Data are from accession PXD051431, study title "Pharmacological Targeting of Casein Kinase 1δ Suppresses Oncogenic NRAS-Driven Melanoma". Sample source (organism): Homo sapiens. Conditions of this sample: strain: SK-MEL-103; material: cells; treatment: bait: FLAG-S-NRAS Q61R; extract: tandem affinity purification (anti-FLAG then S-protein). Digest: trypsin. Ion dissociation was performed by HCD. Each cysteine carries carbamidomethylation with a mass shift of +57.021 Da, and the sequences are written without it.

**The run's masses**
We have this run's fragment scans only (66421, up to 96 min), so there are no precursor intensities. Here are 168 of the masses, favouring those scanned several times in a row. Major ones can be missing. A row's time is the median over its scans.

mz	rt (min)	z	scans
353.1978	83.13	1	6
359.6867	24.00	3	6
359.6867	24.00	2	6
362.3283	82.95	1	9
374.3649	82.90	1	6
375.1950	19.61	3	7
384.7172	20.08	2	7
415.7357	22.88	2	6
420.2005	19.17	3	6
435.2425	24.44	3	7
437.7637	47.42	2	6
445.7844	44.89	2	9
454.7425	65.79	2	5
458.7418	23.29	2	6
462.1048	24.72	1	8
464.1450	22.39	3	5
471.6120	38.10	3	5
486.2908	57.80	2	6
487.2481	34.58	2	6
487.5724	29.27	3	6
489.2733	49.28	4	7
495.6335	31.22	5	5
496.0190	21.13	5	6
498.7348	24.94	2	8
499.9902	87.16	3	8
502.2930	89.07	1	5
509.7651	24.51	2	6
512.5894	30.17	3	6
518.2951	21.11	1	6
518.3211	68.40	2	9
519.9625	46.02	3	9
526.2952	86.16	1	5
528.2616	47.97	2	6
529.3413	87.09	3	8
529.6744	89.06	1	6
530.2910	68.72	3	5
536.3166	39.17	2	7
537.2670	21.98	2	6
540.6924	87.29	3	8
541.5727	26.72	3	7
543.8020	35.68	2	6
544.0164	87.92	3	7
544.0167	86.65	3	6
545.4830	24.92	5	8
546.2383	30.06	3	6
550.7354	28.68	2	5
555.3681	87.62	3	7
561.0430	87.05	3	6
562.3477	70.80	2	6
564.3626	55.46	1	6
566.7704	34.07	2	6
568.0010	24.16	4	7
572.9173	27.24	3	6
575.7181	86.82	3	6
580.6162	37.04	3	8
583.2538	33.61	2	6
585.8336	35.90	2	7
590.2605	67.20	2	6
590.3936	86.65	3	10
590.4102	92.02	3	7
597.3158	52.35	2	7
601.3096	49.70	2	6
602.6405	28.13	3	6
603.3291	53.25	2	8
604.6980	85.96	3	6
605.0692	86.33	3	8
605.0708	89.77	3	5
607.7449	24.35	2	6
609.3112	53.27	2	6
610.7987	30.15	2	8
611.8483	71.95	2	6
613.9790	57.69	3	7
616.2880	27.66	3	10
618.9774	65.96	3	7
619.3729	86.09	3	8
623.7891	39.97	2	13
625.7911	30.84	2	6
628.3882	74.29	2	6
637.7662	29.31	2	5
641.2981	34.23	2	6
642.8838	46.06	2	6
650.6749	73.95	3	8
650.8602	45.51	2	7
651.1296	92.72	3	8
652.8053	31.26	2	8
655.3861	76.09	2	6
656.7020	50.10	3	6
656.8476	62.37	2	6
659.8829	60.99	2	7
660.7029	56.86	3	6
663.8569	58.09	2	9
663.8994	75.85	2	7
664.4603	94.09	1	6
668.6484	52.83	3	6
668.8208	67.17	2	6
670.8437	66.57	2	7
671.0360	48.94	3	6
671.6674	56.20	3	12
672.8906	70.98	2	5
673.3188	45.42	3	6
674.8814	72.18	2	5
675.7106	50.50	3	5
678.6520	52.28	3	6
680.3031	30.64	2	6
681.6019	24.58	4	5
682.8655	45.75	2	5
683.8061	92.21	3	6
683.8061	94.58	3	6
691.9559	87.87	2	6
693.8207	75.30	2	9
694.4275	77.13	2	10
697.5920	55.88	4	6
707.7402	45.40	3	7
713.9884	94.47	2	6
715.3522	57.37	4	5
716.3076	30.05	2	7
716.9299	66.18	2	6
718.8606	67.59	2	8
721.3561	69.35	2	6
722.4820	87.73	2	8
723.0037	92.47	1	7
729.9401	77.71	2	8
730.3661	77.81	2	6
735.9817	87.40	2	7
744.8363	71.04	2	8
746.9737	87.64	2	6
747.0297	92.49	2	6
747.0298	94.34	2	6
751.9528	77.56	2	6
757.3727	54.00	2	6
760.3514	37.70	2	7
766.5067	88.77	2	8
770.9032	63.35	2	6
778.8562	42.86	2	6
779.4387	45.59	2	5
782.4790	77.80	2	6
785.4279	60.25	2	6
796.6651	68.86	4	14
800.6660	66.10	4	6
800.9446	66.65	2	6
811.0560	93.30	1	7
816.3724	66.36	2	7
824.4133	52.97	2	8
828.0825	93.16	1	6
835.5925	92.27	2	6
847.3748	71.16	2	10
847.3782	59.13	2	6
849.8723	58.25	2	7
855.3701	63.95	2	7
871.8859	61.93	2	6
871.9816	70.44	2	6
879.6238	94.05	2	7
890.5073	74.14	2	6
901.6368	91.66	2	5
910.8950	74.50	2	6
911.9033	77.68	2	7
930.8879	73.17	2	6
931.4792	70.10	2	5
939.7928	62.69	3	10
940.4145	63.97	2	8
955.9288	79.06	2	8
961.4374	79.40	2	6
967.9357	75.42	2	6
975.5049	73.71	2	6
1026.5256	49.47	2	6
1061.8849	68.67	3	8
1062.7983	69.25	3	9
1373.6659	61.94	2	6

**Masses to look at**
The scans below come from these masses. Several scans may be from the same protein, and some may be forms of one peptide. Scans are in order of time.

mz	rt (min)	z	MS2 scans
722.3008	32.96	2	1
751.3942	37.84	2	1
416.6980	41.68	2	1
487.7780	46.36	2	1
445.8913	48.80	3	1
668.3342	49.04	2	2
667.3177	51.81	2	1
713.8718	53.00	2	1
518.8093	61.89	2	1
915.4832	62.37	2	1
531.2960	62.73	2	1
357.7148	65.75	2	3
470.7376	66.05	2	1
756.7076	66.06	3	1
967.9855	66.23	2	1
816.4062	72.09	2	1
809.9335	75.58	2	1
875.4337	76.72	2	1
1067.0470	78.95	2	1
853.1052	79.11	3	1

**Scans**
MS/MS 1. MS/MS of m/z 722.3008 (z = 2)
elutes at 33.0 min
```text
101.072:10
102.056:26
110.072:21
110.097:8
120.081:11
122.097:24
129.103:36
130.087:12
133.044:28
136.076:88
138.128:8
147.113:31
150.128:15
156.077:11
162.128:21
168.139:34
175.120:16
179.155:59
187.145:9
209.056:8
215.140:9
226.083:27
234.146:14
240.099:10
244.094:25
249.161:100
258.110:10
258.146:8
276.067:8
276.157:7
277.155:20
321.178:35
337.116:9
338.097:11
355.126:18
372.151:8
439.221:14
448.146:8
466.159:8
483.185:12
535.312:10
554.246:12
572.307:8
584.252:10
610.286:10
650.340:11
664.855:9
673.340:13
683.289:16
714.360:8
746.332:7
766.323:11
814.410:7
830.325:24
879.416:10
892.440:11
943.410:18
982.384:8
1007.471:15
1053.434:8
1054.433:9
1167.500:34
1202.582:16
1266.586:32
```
Peak annotations: y1 +K (147.113) | y2 +E (276.157) | y3 +Y (439.221) | y4 +D (554.246) | y5 +E (683.289) | y6 +M[+15.9949] (830.325) | y7 +L (943.410) | b2 +EN (244.094) | y1-H2O (129.103) | y1-NH3 (130.087) | y2-H2O (258.146) | y6-CH4SO (766.323) | y7-CH4SO (879.416) | y8-CH4SO (1007.471) | y8-NH3 (1054.433) | b2-H2O (226.083) | b3-H2O (355.126) | b4-H2O (483.185) | a1 (102.056) | NEQ internal (372.151) | imm(Q) (101.072) | imm(Y) (136.076)
Proposed peptides:
1) ENEQLM[+15.9949]EDYEK 0.90

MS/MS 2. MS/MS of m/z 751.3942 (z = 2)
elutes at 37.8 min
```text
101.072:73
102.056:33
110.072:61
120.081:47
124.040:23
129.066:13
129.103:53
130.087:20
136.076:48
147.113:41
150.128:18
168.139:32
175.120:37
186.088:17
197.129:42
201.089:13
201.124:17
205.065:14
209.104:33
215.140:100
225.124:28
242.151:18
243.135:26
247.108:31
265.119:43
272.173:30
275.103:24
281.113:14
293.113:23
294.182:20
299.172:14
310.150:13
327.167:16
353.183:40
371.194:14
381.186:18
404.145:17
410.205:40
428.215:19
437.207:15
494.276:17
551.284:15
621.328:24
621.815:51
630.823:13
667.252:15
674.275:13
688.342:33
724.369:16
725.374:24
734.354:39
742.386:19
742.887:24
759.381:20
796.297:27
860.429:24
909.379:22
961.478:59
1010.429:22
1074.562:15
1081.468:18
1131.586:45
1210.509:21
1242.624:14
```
Peak annotations: y1 +K (147.113) | y2 +F (294.182) | y4 +EQ (551.284) | y5 +H (688.342) | y6 +A (759.381) | y7 +T (860.429) | y8 +T (961.478) | y9 +L (1074.562) | y10 +G (1131.586) | b2 +EI (243.135) | b3 +Q (371.194) | b4 +G (428.215) | y1-H2O (129.103) | y1-NH3 (130.087) | y11-NH3 (1242.624) | y11-NH3²⁺ (621.815) | b2-H2O (225.124) | b3-H2O (353.183) | b4-H2O (410.205) | a1 (102.056) | a2 (215.140) | precursor-H2O²⁺ (742.386) | QG internal (186.088) | AH internal (209.104) | IQ internal (242.151) | IQG internal (299.172) | TAH internal (310.150) | imm(Q) (101.072) | imm(H) (110.072) | imm(F) (120.081) | precursor-H2O²⁺ M+1 (742.887)
Proposed peptides:
1) EIQGLTTAHEQFK 0.99

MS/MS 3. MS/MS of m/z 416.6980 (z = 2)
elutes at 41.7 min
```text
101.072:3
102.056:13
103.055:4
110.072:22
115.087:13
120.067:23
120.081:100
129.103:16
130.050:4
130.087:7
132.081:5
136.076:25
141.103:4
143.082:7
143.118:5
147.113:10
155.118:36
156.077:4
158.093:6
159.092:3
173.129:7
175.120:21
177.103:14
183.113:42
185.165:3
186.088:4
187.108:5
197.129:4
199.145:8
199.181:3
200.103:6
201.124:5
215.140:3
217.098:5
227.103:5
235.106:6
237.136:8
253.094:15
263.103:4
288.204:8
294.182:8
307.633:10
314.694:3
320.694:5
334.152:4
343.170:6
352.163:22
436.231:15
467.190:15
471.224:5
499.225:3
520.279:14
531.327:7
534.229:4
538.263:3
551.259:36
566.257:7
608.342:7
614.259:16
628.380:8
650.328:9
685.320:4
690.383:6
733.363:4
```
Peak annotations: y1 +T (120.067) | y4 +HDV (471.224) | y6 +DV (685.320) | b2 +FD (263.103) | b4 +VH (499.225) | b5 +D (614.259) | b5²⁺ (307.633) | y1-H2O (102.056) | y2-H2O (201.124) | y6-H2O²⁺ (334.152) | a2 (235.106) | DVH internal (352.163) | DVHD internal (467.190) | imm(H) (110.072) | imm(F) (120.081)
Proposed peptides:
1) FDVHDVT 0.95

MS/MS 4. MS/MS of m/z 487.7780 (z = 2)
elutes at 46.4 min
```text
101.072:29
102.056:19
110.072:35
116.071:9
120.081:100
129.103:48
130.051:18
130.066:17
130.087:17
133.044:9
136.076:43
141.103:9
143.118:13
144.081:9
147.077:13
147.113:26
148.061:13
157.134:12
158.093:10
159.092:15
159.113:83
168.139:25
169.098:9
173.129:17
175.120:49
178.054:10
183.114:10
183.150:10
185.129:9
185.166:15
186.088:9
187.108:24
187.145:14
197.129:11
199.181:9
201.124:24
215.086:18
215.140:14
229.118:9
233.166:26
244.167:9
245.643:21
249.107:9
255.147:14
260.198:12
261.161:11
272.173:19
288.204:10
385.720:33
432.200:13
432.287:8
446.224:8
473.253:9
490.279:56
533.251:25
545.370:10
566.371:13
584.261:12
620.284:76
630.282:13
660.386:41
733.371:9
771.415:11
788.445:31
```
Peak annotations: y1 +R (175.120) | y4 +PAF (490.279) | y4²⁺ (245.643) | y6 +GL (660.386) | y7 +Q (788.445) | b2 +SV (187.108) | y1-NH3 (158.093) | y4-NH3 (473.253) | y7-NH3 (771.415) | b2-H2O (169.098) | a2 (159.113) | imm(Q) (101.072) | imm(F) (120.081)
Proposed peptides:
1) SVQGLPAFR 0.98

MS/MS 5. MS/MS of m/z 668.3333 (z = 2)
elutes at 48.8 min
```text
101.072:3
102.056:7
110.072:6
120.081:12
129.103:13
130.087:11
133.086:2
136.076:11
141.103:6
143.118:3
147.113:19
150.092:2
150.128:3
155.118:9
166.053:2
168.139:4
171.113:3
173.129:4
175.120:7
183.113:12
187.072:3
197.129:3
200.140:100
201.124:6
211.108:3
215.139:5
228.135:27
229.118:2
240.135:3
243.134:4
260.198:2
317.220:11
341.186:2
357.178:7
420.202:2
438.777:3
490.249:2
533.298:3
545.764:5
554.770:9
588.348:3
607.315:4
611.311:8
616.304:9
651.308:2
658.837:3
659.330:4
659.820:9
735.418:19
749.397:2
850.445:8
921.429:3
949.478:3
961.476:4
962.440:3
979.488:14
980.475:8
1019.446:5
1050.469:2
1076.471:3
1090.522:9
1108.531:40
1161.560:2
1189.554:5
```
Peak annotations: y1 +K (147.113) | y2 +L (260.198) | y3 +G (317.220) | y5 +RD (588.348) | y6 +F (735.418) | y7 +D (850.445) | y8 +E (979.488) | y8²⁺ (490.249) | y9 +E (1108.531) | y9²⁺ (554.770) | y10²⁺ +I (611.311) | b2 +NI (228.135) | b3 +E (357.178) | b8 (1019.446) | b9 +G (1076.471) | b10 +L (1189.554) | y1-H2O (129.103) | y1-NH3 (130.087) | y8-H2O (961.476) | y9-H2O (1090.522) | y9-H2O²⁺ (545.764) | b2-NH3 (211.108) | a2 (200.140) | a10 (1161.560) | precursor-H2O²⁺ (659.330) | precursor-NH3²⁺ (659.820) | GL-CO internal (143.118) | GL internal (171.113) | IE-CO internal (215.139) | IE internal (243.134) | imm(E) (102.056) | imm(F) (120.081)
Proposed peptides:
1) NIEEDFRDGLK 0.99

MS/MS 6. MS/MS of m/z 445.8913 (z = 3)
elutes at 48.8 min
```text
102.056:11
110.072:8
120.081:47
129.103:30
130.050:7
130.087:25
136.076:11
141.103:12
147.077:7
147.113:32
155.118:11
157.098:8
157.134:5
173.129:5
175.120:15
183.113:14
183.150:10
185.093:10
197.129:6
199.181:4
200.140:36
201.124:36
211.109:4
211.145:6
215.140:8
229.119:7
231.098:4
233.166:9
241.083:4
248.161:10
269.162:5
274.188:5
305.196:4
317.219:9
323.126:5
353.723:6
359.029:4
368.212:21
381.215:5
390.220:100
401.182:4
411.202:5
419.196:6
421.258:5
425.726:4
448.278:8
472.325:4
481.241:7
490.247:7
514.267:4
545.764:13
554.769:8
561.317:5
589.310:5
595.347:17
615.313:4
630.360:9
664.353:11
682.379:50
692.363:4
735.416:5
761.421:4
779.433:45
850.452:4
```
The same neutral mass as scan 5, in a different charge state and at about the same time. Recurring here: scan 5's y1, y3, y6, y8²⁺ and y9²⁺.
Peak annotations: y1 +K (147.113) | y3 +GL (317.219) | y6 +FRD (735.416) | y6²⁺ (368.212) | y7²⁺ +D (425.726) | y8²⁺ +E (490.247) | y9²⁺ +E (554.769) | y1-H2O (129.103) | y1-NH3 (130.087) | y8-H2O²⁺ (481.241) | y9-H2O²⁺ (545.764) | b2-NH3 (211.109) | a2 (200.140) | imm(E) (102.056) | imm(F) (120.081)
Proposed peptides:
1) NIEEDFRDGLK 0.99

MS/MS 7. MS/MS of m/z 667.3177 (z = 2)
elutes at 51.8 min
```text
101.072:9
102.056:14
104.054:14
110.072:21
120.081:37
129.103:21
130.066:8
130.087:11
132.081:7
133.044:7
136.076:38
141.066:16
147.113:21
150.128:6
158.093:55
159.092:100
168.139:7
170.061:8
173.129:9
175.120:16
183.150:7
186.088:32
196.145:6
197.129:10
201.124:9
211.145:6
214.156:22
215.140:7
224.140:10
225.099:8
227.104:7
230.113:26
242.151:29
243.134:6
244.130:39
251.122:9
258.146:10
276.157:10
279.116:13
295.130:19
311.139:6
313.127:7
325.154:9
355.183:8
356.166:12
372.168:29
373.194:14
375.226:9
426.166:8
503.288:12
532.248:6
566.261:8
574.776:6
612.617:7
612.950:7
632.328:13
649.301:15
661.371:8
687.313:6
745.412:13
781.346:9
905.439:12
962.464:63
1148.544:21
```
Peak annotations: y1 +K (147.113) | y2 +E (276.157) | y3 +V (375.226) | y4 +Q (503.288) | y5 +E (632.328) | y6 +L (745.412) | y7 +C (905.439) | y8 +G (962.464) | y9 +W (1148.544) | y9²⁺ (574.776) | b2 +NA (186.088) | b3 +W (372.168) | y1-H2O (129.103) | y1-NH3 (130.087) | y2-H2O (258.146) | y9-NH3²⁺ (566.261) | a2 (158.093) | LE-CO internal (215.140) | LE internal (243.134) | imm(Q) (101.072) | imm(E) (102.056) | imm(C(cam)) (133.044) | imm(W) (159.092)
Proposed peptides:
1) NAWGCLEQVEK 0.99

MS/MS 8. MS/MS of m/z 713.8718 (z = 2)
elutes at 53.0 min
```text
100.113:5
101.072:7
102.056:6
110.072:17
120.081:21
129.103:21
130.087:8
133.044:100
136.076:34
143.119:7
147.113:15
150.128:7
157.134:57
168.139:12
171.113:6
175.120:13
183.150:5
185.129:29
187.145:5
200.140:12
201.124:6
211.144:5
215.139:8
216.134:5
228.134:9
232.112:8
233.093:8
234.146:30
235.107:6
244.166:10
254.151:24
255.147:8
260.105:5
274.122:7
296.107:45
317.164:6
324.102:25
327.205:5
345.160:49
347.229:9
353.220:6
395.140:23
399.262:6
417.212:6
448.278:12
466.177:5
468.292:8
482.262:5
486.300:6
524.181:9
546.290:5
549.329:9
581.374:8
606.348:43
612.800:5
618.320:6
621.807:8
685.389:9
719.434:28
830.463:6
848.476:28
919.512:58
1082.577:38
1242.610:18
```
Peak annotations: y1 +K (147.113) | y2 +S (234.146) | y3 +I (347.229) | y4 +T (448.278) | y5 +T (549.329) | y6 +G (606.348) | y7 +L (719.434) | y8 +E (848.476) | y9 +A (919.512) | y10 +Y (1082.577) | y11 +C (1242.610) | y11²⁺ (621.807) | b2 +AL (185.129) | b3 +C (345.160) | y1-H2O (129.103) | y1-NH3 (130.087) | y2-H2O (216.134) | y8-H2O (830.463) | y11-H2O²⁺ (612.800) | a2 (157.134) | a3 (317.164) | LG-CO internal (143.119) | LG internal (171.113) | TI-CO internal (187.145) | IS internal (201.124) | TI internal (215.139) | YA internal (235.107) | LC internal (274.122) | CY-CO internal (296.107) | CY internal (324.102) | CYA internal (395.140) | CYAE internal (524.181) | imm(E) (102.056) | imm(C(cam)) (133.044) | imm(Y) (136.076)
Proposed peptides:
1) ALCYAELGTTISK 0.99

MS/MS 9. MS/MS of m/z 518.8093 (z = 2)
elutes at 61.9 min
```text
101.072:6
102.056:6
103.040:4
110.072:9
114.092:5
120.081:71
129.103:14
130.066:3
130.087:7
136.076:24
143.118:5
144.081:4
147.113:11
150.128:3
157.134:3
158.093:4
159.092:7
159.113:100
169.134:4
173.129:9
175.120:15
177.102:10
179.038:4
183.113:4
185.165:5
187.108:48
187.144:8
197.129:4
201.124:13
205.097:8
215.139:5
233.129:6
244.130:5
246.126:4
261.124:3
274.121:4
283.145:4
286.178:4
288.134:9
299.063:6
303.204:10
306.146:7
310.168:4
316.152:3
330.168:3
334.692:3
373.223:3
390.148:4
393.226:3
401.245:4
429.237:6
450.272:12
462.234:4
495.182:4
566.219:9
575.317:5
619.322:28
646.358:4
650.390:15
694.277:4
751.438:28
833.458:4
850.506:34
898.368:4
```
Peak annotations: y1 +K (147.113) | y3 +GV (303.204) | y4 +F (450.272) | y6 +SI (650.390) | y7 +T (751.438) | y8 +V (850.506) | b2 +SV (187.108) | b3 +V (286.178) | y1-H2O (129.103) | y1-NH3 (130.087) | a2 (159.113) | VT-CO internal (173.129) | VT-H2O internal (183.113) | VT internal (201.124) | imm(F) (120.081)
Proposed peptides:
1) SVVTSIFGVK 0.99
Probable second peptide in the scan: GFTIPEAFR [z=2] - y1 (175.120) | b2 (205.097) | b3 (306.146) | y3 (393.226) | y5 (619.322) | y7 (833.458)

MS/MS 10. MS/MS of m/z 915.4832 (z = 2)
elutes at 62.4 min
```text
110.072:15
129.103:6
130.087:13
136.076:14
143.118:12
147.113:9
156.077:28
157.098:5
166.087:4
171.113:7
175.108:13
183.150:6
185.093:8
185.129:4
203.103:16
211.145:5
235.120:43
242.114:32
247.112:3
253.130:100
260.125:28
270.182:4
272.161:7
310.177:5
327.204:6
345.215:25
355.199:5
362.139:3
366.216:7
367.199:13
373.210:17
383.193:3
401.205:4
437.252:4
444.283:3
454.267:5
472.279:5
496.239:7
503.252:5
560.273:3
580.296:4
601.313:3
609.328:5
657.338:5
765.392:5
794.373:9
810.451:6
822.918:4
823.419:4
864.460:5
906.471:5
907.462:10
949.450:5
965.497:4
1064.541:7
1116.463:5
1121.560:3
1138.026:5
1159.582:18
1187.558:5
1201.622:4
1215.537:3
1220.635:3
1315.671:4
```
Peak annotations: y1 +K (147.113) | y2 +Y (310.177) | y3 +G (367.199) | y4 +E (496.239) | y5 +L (609.328) | y8 +QEV (965.497) | y10 +HV (1201.622) | y10²⁺ (601.313) | y11 +N (1315.671) | y14²⁺ +SEL (822.918) | b2 +LA (185.129) | b3 +S (272.161) | b4 +E (401.205) | b7 +LNH (765.392) | b8 +V (864.460) | b10 +QE (1121.560) | b11 +V (1220.635) | y1-H2O (129.103) | y1-NH3 (130.087) | b4-H2O (383.193) | a4 (373.210) | precursor-NH3²⁺ (906.471) | imm(H) (110.072) | imm(Y) (136.076) | y14²⁺ M+1 (823.419)
Proposed peptides:
1) LASELNHVQEVLEGYK as its M+1 isotope 0.90

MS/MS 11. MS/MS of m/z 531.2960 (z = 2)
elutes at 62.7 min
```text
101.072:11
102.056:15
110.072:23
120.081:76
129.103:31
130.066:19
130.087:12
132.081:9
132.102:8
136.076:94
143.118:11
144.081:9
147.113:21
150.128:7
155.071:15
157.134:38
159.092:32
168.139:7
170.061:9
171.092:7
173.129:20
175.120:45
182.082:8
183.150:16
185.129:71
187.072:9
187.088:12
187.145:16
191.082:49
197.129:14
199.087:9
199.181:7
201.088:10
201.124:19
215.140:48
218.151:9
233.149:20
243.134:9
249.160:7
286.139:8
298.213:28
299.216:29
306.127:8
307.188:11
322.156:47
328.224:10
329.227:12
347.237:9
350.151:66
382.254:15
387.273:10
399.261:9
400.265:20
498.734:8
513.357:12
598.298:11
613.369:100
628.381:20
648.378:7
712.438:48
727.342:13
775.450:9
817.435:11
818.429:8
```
Peak annotations: y1 +R (175.120) | y3 +LV (387.273) | y5 +PE (613.369) | y5²⁺ (307.188) | y6 +V (712.438) | b2 +YW (350.151) | a2 (322.156) | imm(E) (102.056) | imm(Y) (136.076) | imm(W) (159.092)
Proposed peptides:
1) YWVPELVR 0.90

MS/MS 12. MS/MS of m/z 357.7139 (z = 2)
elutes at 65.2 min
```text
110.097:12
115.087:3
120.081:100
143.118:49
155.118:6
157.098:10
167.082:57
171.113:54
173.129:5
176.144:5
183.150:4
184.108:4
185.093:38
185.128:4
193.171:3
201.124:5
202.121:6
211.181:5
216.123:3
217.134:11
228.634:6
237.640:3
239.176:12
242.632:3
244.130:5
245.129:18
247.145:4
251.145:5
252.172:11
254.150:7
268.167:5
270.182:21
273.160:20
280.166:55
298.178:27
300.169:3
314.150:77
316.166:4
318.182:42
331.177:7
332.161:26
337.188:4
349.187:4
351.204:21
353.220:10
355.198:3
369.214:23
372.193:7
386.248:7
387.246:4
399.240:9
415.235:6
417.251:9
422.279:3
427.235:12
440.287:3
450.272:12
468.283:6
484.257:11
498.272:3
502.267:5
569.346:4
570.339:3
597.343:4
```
Peak annotations: y3 +GNK (318.182) | y4 +V (417.251) | b2 +SP (185.093) | b3 +I (298.178) | y2-NH3 (244.130) | y3-H2O (300.169) | b2-H2O (167.082) | b3-H2O (280.166) | a2 (157.098) | a3 (270.182)
Proposed peptides:
1) SPIVGNK 0.65

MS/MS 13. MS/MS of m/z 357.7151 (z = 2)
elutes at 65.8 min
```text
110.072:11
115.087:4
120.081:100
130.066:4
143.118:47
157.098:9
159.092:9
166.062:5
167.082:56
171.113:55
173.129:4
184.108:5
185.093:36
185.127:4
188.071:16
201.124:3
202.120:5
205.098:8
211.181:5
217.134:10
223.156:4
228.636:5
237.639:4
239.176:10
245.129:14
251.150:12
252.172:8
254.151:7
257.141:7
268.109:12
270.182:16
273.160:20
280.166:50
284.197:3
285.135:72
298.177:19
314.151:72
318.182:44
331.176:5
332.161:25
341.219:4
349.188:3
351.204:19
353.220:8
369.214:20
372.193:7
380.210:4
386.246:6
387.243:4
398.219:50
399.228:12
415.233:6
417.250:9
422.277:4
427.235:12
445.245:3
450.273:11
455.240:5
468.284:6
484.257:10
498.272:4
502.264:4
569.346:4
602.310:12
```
Peak annotations: y3 +GNK (318.182) | y4 +V (417.250) | b2 +SP (185.093) | b3 +I (298.177) | b2-H2O (167.082) | b3-H2O (280.166) | a2 (157.098) | a3 (270.182)
Proposed peptides:
1) SPIVGNK 0.65

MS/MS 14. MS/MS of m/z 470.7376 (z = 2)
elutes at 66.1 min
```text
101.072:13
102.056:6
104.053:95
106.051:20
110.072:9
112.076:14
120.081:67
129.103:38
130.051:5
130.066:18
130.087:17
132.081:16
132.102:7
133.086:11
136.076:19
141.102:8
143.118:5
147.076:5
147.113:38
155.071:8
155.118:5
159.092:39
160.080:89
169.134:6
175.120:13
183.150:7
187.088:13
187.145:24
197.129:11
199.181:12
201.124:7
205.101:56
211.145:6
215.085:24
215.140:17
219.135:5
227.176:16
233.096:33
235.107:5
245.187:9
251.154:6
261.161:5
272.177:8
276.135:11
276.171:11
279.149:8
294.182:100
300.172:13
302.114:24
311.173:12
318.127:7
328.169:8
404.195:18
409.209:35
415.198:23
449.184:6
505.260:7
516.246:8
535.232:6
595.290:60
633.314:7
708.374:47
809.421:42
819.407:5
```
Peak annotations: y1 +K (147.113) | y2 +F (294.182) | y3 +D (409.209) | y4 +W (595.290) | y5 +I (708.374) | y6 +T (809.421) | b2 +MT (233.096) | y1-H2O (129.103) | y1-NH3 (130.087) | y2-H2O (276.171) | b2-H2O (215.085) | b3-H2O (328.169) | a2 (205.101) | TI-CO internal (187.145) | TI-H2O internal (197.129) | TI internal (215.140) | IW-CO internal (272.177) | IW internal (300.172) | WD internal (302.114) | IWD internal (415.198) | WDF internal (449.184) | TIWD internal (516.246) | imm(M) (104.053) | imm(F) (120.081) | imm(W) (159.092)
Proposed peptides:
1) MTIWDFK 0.99

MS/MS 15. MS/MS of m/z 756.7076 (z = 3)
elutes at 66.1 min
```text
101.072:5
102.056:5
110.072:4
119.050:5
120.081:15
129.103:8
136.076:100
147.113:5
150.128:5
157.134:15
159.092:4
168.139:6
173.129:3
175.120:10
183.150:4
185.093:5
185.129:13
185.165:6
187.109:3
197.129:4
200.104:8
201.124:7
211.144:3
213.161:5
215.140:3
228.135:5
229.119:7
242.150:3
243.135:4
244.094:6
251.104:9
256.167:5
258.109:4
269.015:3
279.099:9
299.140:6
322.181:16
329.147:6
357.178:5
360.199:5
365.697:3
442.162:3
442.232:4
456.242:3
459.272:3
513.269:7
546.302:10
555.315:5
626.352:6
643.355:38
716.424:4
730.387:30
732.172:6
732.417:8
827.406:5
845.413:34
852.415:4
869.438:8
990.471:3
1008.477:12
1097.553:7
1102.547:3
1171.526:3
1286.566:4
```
Peak annotations: y1 +R (175.120) | y3 +NA (360.199) | y4 +V (459.272) | y5 +S (546.302) | y6 +P (643.355) | y6²⁺ (322.181) | y7 +S (730.387) | y7²⁺ (365.697) | y8 +D (845.413) | y9 +Y (1008.477) | y11 +DY (1286.566) | b2 +AI (185.129) | b3 +A (256.167) | b5 +QE (513.269) | b6 +L (626.352) | b8 +NE (869.438) | b10 +LD (1097.553) | y8-H2O (827.406) | y9-H2O (990.471) | b8-NH3 (852.415) | a2 (157.134) | SP internal (185.093) | SV internal (187.109) | AQ internal (200.104) | LD-CO internal (201.124) | EL-CO internal (215.140) | LN internal (228.135) | LD internal (229.119) | EL internal (243.135) | NE internal (244.094) | DY-CO internal (251.104) | QE internal (258.109) | DY internal (279.099) | AQE internal (329.147) | ELN internal (357.178) | DYY internal (442.162) | IAQE internal (442.232) | imm(Q) (101.072) | imm(E) (102.056) | imm(Y) (136.076)
Proposed peptides:
1) AIAQELNELDYYDSPSVNAR 0.90

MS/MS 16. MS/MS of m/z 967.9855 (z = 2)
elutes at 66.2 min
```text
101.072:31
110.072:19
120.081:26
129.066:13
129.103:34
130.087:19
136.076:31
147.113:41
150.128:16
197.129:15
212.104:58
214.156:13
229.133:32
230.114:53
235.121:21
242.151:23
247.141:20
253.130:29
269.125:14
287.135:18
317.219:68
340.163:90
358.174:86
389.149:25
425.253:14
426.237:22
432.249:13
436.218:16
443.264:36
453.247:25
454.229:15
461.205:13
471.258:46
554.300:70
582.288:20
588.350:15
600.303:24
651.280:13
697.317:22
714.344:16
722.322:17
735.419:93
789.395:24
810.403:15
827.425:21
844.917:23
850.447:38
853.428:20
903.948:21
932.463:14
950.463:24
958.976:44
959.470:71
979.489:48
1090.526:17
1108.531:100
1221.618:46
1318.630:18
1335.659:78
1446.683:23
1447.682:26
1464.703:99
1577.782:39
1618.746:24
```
Relative to scan 6, this peptide measures about 599.30 Da heavier. The peaks in common include that scan's y1, y3 and y6.
Peak annotations: y1 +K (147.113) | y3 +GL (317.219) | y4 +D (432.249) | y5 +R (588.350) | y6 +F (735.419) | y7 +D (850.447) | y8 +E (979.489) | y9 +E (1108.531) | y10 +I (1221.618) | y11 +N (1335.659) | y12 +E (1464.703) | y13 +I (1577.782) | y13²⁺ (789.395) | y14²⁺ +Q (853.428) | y15²⁺ +T (903.948) | y16²⁺ +G (932.463) | b2 +AG (129.066) | b3 +T (230.114) | b4 +Q (358.174) | b5 +I (471.258) | b6 +E (600.303) | b7 +N (714.344) | b8 +I (827.425) | b14 (1618.746) | y1-H2O (129.103) | y1-NH3 (130.087) | y9-H2O (1090.526) | y11-NH3 (1318.630) | y12-H2O (1446.683) | y12-NH3 (1447.682) | y14-NH3²⁺ (844.917) | b3-H2O (212.104) | b4-H2O (340.163) | b5-H2O (453.247) | b5-NH3 (454.229) | b6-H2O (582.288) | b7-NH3 (697.317) | b8-NH3 (810.403) | a2 (101.072) | a5 (443.264) | precursor-H2O²⁺ (958.976) | precursor-NH3²⁺ (959.470) | QI-CO internal (214.156) | QI internal (242.151) | GTQ-H2O internal (269.125) | GTQ internal (287.135) | imm(F) (120.081)
Proposed peptides:
1) AGTQIENIEEDFRDGLK 0.99

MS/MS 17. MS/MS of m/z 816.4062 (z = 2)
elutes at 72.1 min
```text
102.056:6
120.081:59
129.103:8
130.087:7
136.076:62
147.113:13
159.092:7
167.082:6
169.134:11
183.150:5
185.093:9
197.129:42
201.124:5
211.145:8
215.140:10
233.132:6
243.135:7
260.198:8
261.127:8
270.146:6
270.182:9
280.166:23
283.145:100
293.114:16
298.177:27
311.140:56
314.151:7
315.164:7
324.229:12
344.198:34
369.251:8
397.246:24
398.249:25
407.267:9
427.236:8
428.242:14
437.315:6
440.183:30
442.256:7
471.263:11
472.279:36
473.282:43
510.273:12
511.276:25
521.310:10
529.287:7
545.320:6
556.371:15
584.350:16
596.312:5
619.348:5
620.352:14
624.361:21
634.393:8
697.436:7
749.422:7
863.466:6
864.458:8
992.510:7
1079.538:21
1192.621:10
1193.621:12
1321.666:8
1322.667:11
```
Peak annotations: y1 +K (147.113) | y2 +I (260.198) | y3 +F (407.267) | y4 +N (521.310) | y5 +L (634.393) | y6 +D (749.422) | y7 +N (863.466) | y8 +E (992.510) | y9 +S (1079.538) | y10 +L (1192.621) | y11 +E (1321.666) | b2 +FY (311.140) | b3 +E (440.183) | y1-H2O (129.103) | y1-NH3 (130.087) | a2 (283.145) | LS internal (201.124) | EL-CO internal (215.140) | EL internal (243.135) | YE internal (293.114) | imm(E) (102.056) | imm(F) (120.081) | imm(Y) (136.076) | y10 M+1 (1193.621) | y11 M+1 (1322.667)
Proposed peptides:
1) FYELSENDLNFIK 0.99

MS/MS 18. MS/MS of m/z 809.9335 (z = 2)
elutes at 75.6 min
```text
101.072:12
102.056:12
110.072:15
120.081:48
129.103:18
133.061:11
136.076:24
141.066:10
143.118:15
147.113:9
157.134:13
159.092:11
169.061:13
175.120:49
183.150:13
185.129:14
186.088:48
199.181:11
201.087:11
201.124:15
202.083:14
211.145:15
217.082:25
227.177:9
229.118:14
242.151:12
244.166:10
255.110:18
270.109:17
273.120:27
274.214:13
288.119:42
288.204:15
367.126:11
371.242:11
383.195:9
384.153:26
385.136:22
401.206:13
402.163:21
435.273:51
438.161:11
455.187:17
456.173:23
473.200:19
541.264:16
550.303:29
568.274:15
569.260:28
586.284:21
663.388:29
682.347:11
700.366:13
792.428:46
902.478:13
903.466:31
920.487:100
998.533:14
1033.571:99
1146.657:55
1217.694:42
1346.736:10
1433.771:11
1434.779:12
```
Peak annotations: y1 +R (175.120) | y2 +L (288.204) | y3 +F (435.273) | y4 +D (550.303) | y5 +I (663.388) | y6 +E (792.428) | y7 +Q (920.487) | y8 +I (1033.571) | y9 +L (1146.657) | y10 +A (1217.694) | y11 +E (1346.736) | y12 +S (1433.771) | b2 +AN (186.088) | b3 +S (273.120) | b4 +E (402.163) | b5 +A (473.200) | b6 +L (586.284) | y7-H2O (902.478) | y7-NH3 (903.466) | b2-NH3 (169.061) | b3-H2O (255.110) | b4-H2O (384.153) | b4-NH3 (385.136) | b5-H2O (455.187) | b5-NH3 (456.173) | b6-H2O (568.274) | b6-NH3 (569.260) | b7-NH3 (682.347) | AL-CO internal (157.134) | AL internal (185.129) | LI-CO internal (199.181) | EA internal (201.087) | ID-CO internal (201.124) | NS internal (202.083) | SE internal (217.082) | LI internal (227.177) | ID internal (229.118) | IQ internal (242.151) | SEA-H2O internal (270.109) | SEA internal (288.119) | SEAL internal (401.206) | imm(Q) (101.072) | imm(E) (102.056) | imm(F) (120.081) | y12 M+1 (1434.779)
Proposed peptides:
1) ANSEALIQEIDFLR 0.99

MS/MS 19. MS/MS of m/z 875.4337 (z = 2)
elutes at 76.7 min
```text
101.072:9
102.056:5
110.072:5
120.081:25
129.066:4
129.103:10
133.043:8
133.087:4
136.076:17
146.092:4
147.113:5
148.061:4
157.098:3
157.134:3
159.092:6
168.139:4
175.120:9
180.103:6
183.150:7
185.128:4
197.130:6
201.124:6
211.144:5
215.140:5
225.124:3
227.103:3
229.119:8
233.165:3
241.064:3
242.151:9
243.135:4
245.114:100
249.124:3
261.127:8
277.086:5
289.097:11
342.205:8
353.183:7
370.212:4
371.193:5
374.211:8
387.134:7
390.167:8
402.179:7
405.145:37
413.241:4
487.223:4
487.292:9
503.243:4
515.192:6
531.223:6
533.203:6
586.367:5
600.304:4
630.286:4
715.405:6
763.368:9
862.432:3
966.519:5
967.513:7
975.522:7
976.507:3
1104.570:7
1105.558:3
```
Peak annotations: y1 +E (148.061) | y2 +P (245.114) | y3 +C (405.145) | y4 +Q (533.203) | b2 +LM[+15.9949] (261.127) | b3 +E (390.167) | b4 +P (487.223) | b5 +I (600.304) | b6 +Y (763.368) | b8 +LV (975.522) | b9 +E (1104.570) | y2-H2O (227.103) | y3-H2O (387.134) | y4-H2O (515.192) | b2-CH4SO (197.130) | PI-CO internal (183.150) | VE-CO internal (201.124) | PI internal (211.144) | EI-CO internal (215.140) | EI-H2O internal (225.124) | VE internal (229.119) | IQ internal (242.151) | EI internal (243.135) | M[+15.9949]E internal (277.086) | QC internal (289.097) | LVE internal (342.205) | EIQ-H2O internal (353.183) | EIQ internal (371.193) | PIY internal (374.211) | IQC internal (402.179) | PIYL internal (487.292) | EIQC internal (531.223) | PIYLVE internal (715.405) | imm(Q) (101.072) | imm(E) (102.056) | imm(C(cam)) (133.043) | imm(Y) (136.076)
Proposed peptides:
1) LM[+15.9949]EPIYLVEIQCPE 0.99

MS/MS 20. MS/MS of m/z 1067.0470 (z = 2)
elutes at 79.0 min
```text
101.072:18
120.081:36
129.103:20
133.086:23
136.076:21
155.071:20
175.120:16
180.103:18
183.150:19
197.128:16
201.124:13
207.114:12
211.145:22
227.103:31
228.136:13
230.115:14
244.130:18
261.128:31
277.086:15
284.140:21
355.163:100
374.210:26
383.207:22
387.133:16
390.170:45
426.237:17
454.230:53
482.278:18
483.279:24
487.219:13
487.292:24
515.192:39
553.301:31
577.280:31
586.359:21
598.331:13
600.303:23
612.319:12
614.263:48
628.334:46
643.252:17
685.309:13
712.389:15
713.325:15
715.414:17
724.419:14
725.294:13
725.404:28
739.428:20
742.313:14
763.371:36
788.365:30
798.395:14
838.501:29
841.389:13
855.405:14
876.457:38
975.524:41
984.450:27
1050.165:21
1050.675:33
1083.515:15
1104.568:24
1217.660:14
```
Compared with scan 19, the neutral mass is about 383.23 Da heavier. Recurring here: scan 19's b2, b3, b4, b5, b6, b8 and b9. Moved by the same mass: scan 19's y2 to 628.334 (y6 here), y3 to 788.365 (y7 here).
Peak annotations: y6 (628.334) | y7 +C (788.365) | b2 +LM[+15.9949] (261.128) | b3 +E (390.170) | b4 +P (487.219) | b5 +I (600.303) | b6 +Y (763.371) | b7 +L (876.457) | b8 +V (975.524) | b9 +E (1104.568) | b10 +I (1217.660) | b2-CH4SO (197.128) | PEQ internal (355.163) | PIY internal (374.210) | CPE internal (387.133) | PEQV internal (454.230) | PIYL internal (487.292) | QCPE internal (515.192) | PEQVV internal (553.301) | PIYLV internal (586.359) | imm(Q) (101.072) | imm(Y) (136.076)
Proposed peptides:
1) LM[+15.9949]EPIYLVEIQCPEQVVG 0.99

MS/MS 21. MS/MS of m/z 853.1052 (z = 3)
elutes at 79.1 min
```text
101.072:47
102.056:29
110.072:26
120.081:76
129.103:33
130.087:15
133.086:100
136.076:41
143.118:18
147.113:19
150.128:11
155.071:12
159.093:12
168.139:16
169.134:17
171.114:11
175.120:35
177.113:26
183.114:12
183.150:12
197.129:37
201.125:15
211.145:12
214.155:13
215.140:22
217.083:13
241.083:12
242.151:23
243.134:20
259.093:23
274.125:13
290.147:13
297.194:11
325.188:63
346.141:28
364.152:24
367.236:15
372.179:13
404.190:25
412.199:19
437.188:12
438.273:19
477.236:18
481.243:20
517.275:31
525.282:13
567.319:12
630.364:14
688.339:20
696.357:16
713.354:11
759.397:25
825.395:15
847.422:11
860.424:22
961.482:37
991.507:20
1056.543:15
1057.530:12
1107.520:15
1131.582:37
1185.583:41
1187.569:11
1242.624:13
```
Relative to scan 2, the neutral mass is about 1055.52 Da heavier. The peaks in common include that scan's y1, y5, y7, y8 and y10.
Peak annotations: y1 +K (147.113) | y5 (688.339) | y7 +TA (860.424) | y8 +T (961.482) | y8²⁺ (481.243) | y10 +GL (1131.582) | y17²⁺ (991.507) | b2 +DT (217.083) | b3 +F (364.152) | b4 +I (477.236) | b9 (1056.543) | b10 +E (1185.583) | y1-H2O (129.103) | y1-NH3 (130.087) | y9-NH3 (1057.530) | y11-NH3 (1242.624) | b3-H2O (346.141) | IEE internal (372.179) | imm(Q) (101.072) | imm(E) (102.056) | imm(H) (110.072) | imm(F) (120.081)
Proposed peptides:
1) DTFIVHTIEEIQGLTTAHEQFK 0.99

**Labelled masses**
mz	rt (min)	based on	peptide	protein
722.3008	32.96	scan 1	ENEQLM[+15.9949]EDYEK	ACTN1
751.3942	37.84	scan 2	EIQGLTTAHEQFK	ACTN1
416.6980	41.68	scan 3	FDVHDVT	EEF2
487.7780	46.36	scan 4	SVQGLPAFR	SCARB2
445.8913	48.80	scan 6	NIEEDFRDGLK	ACTN1
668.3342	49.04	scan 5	NIEEDFRDGLK	ACTN1
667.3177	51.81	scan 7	NAWGCLEQVEK	ACTN1
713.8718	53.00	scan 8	ALCYAELGTTISK	SLC7A5 (or a close relative)
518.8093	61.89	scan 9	SVVTSIFGVK	IARS1
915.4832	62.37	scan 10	LASELNHVQEVLEGYK as its M+1 isotope	KRT86 (or a close relative), a contaminant
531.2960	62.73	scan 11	YWVPELVR	IARS1
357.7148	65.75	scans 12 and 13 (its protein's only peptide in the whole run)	SPIVGNK (uncertain)	UNC80, if the peptide is right (rests on one peptide)
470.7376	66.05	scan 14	MTIWDFK	ARPC1A
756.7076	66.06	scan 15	AIAQELNELDYYDSPSVNAR	ACTN1
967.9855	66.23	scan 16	AGTQIENIEEDFRDGLK	ACTN1
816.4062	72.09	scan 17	FYELSENDLNFIK	EEF2
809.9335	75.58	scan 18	ANSEALIQEIDFLR	-
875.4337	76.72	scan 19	LM[+15.9949]EPIYLVEIQCPE	EEF2
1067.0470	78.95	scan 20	LM[+15.9949]EPIYLVEIQCPEQVVG	EEF2
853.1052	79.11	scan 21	DTFIVHTIEEIQGLTTAHEQFK	ACTN1

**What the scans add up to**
- Scans 1, 2, 5, 6, 7, 15, 16 and 21: 7 peptides of Alpha-actinin-1 (ACTN1, P12814). These scans cover residues 48-64, 271-281, 366-376, 456-475 and 534-555 of its 892 residues.
- Scans 3, 17, 19 and 20: 4 peptides of Elongation factor 2 (EEF2, P13639). These scans cover residues 78-90, 702-708 and 740-757 of its 858 residues.
- Scans 9 and 11: 2 peptides of Isoleucine--tRNA ligase, cytoplasmic (IARS1, P41252). These scans cover residues 434-441 and 1116-1125 of its 1262 residues.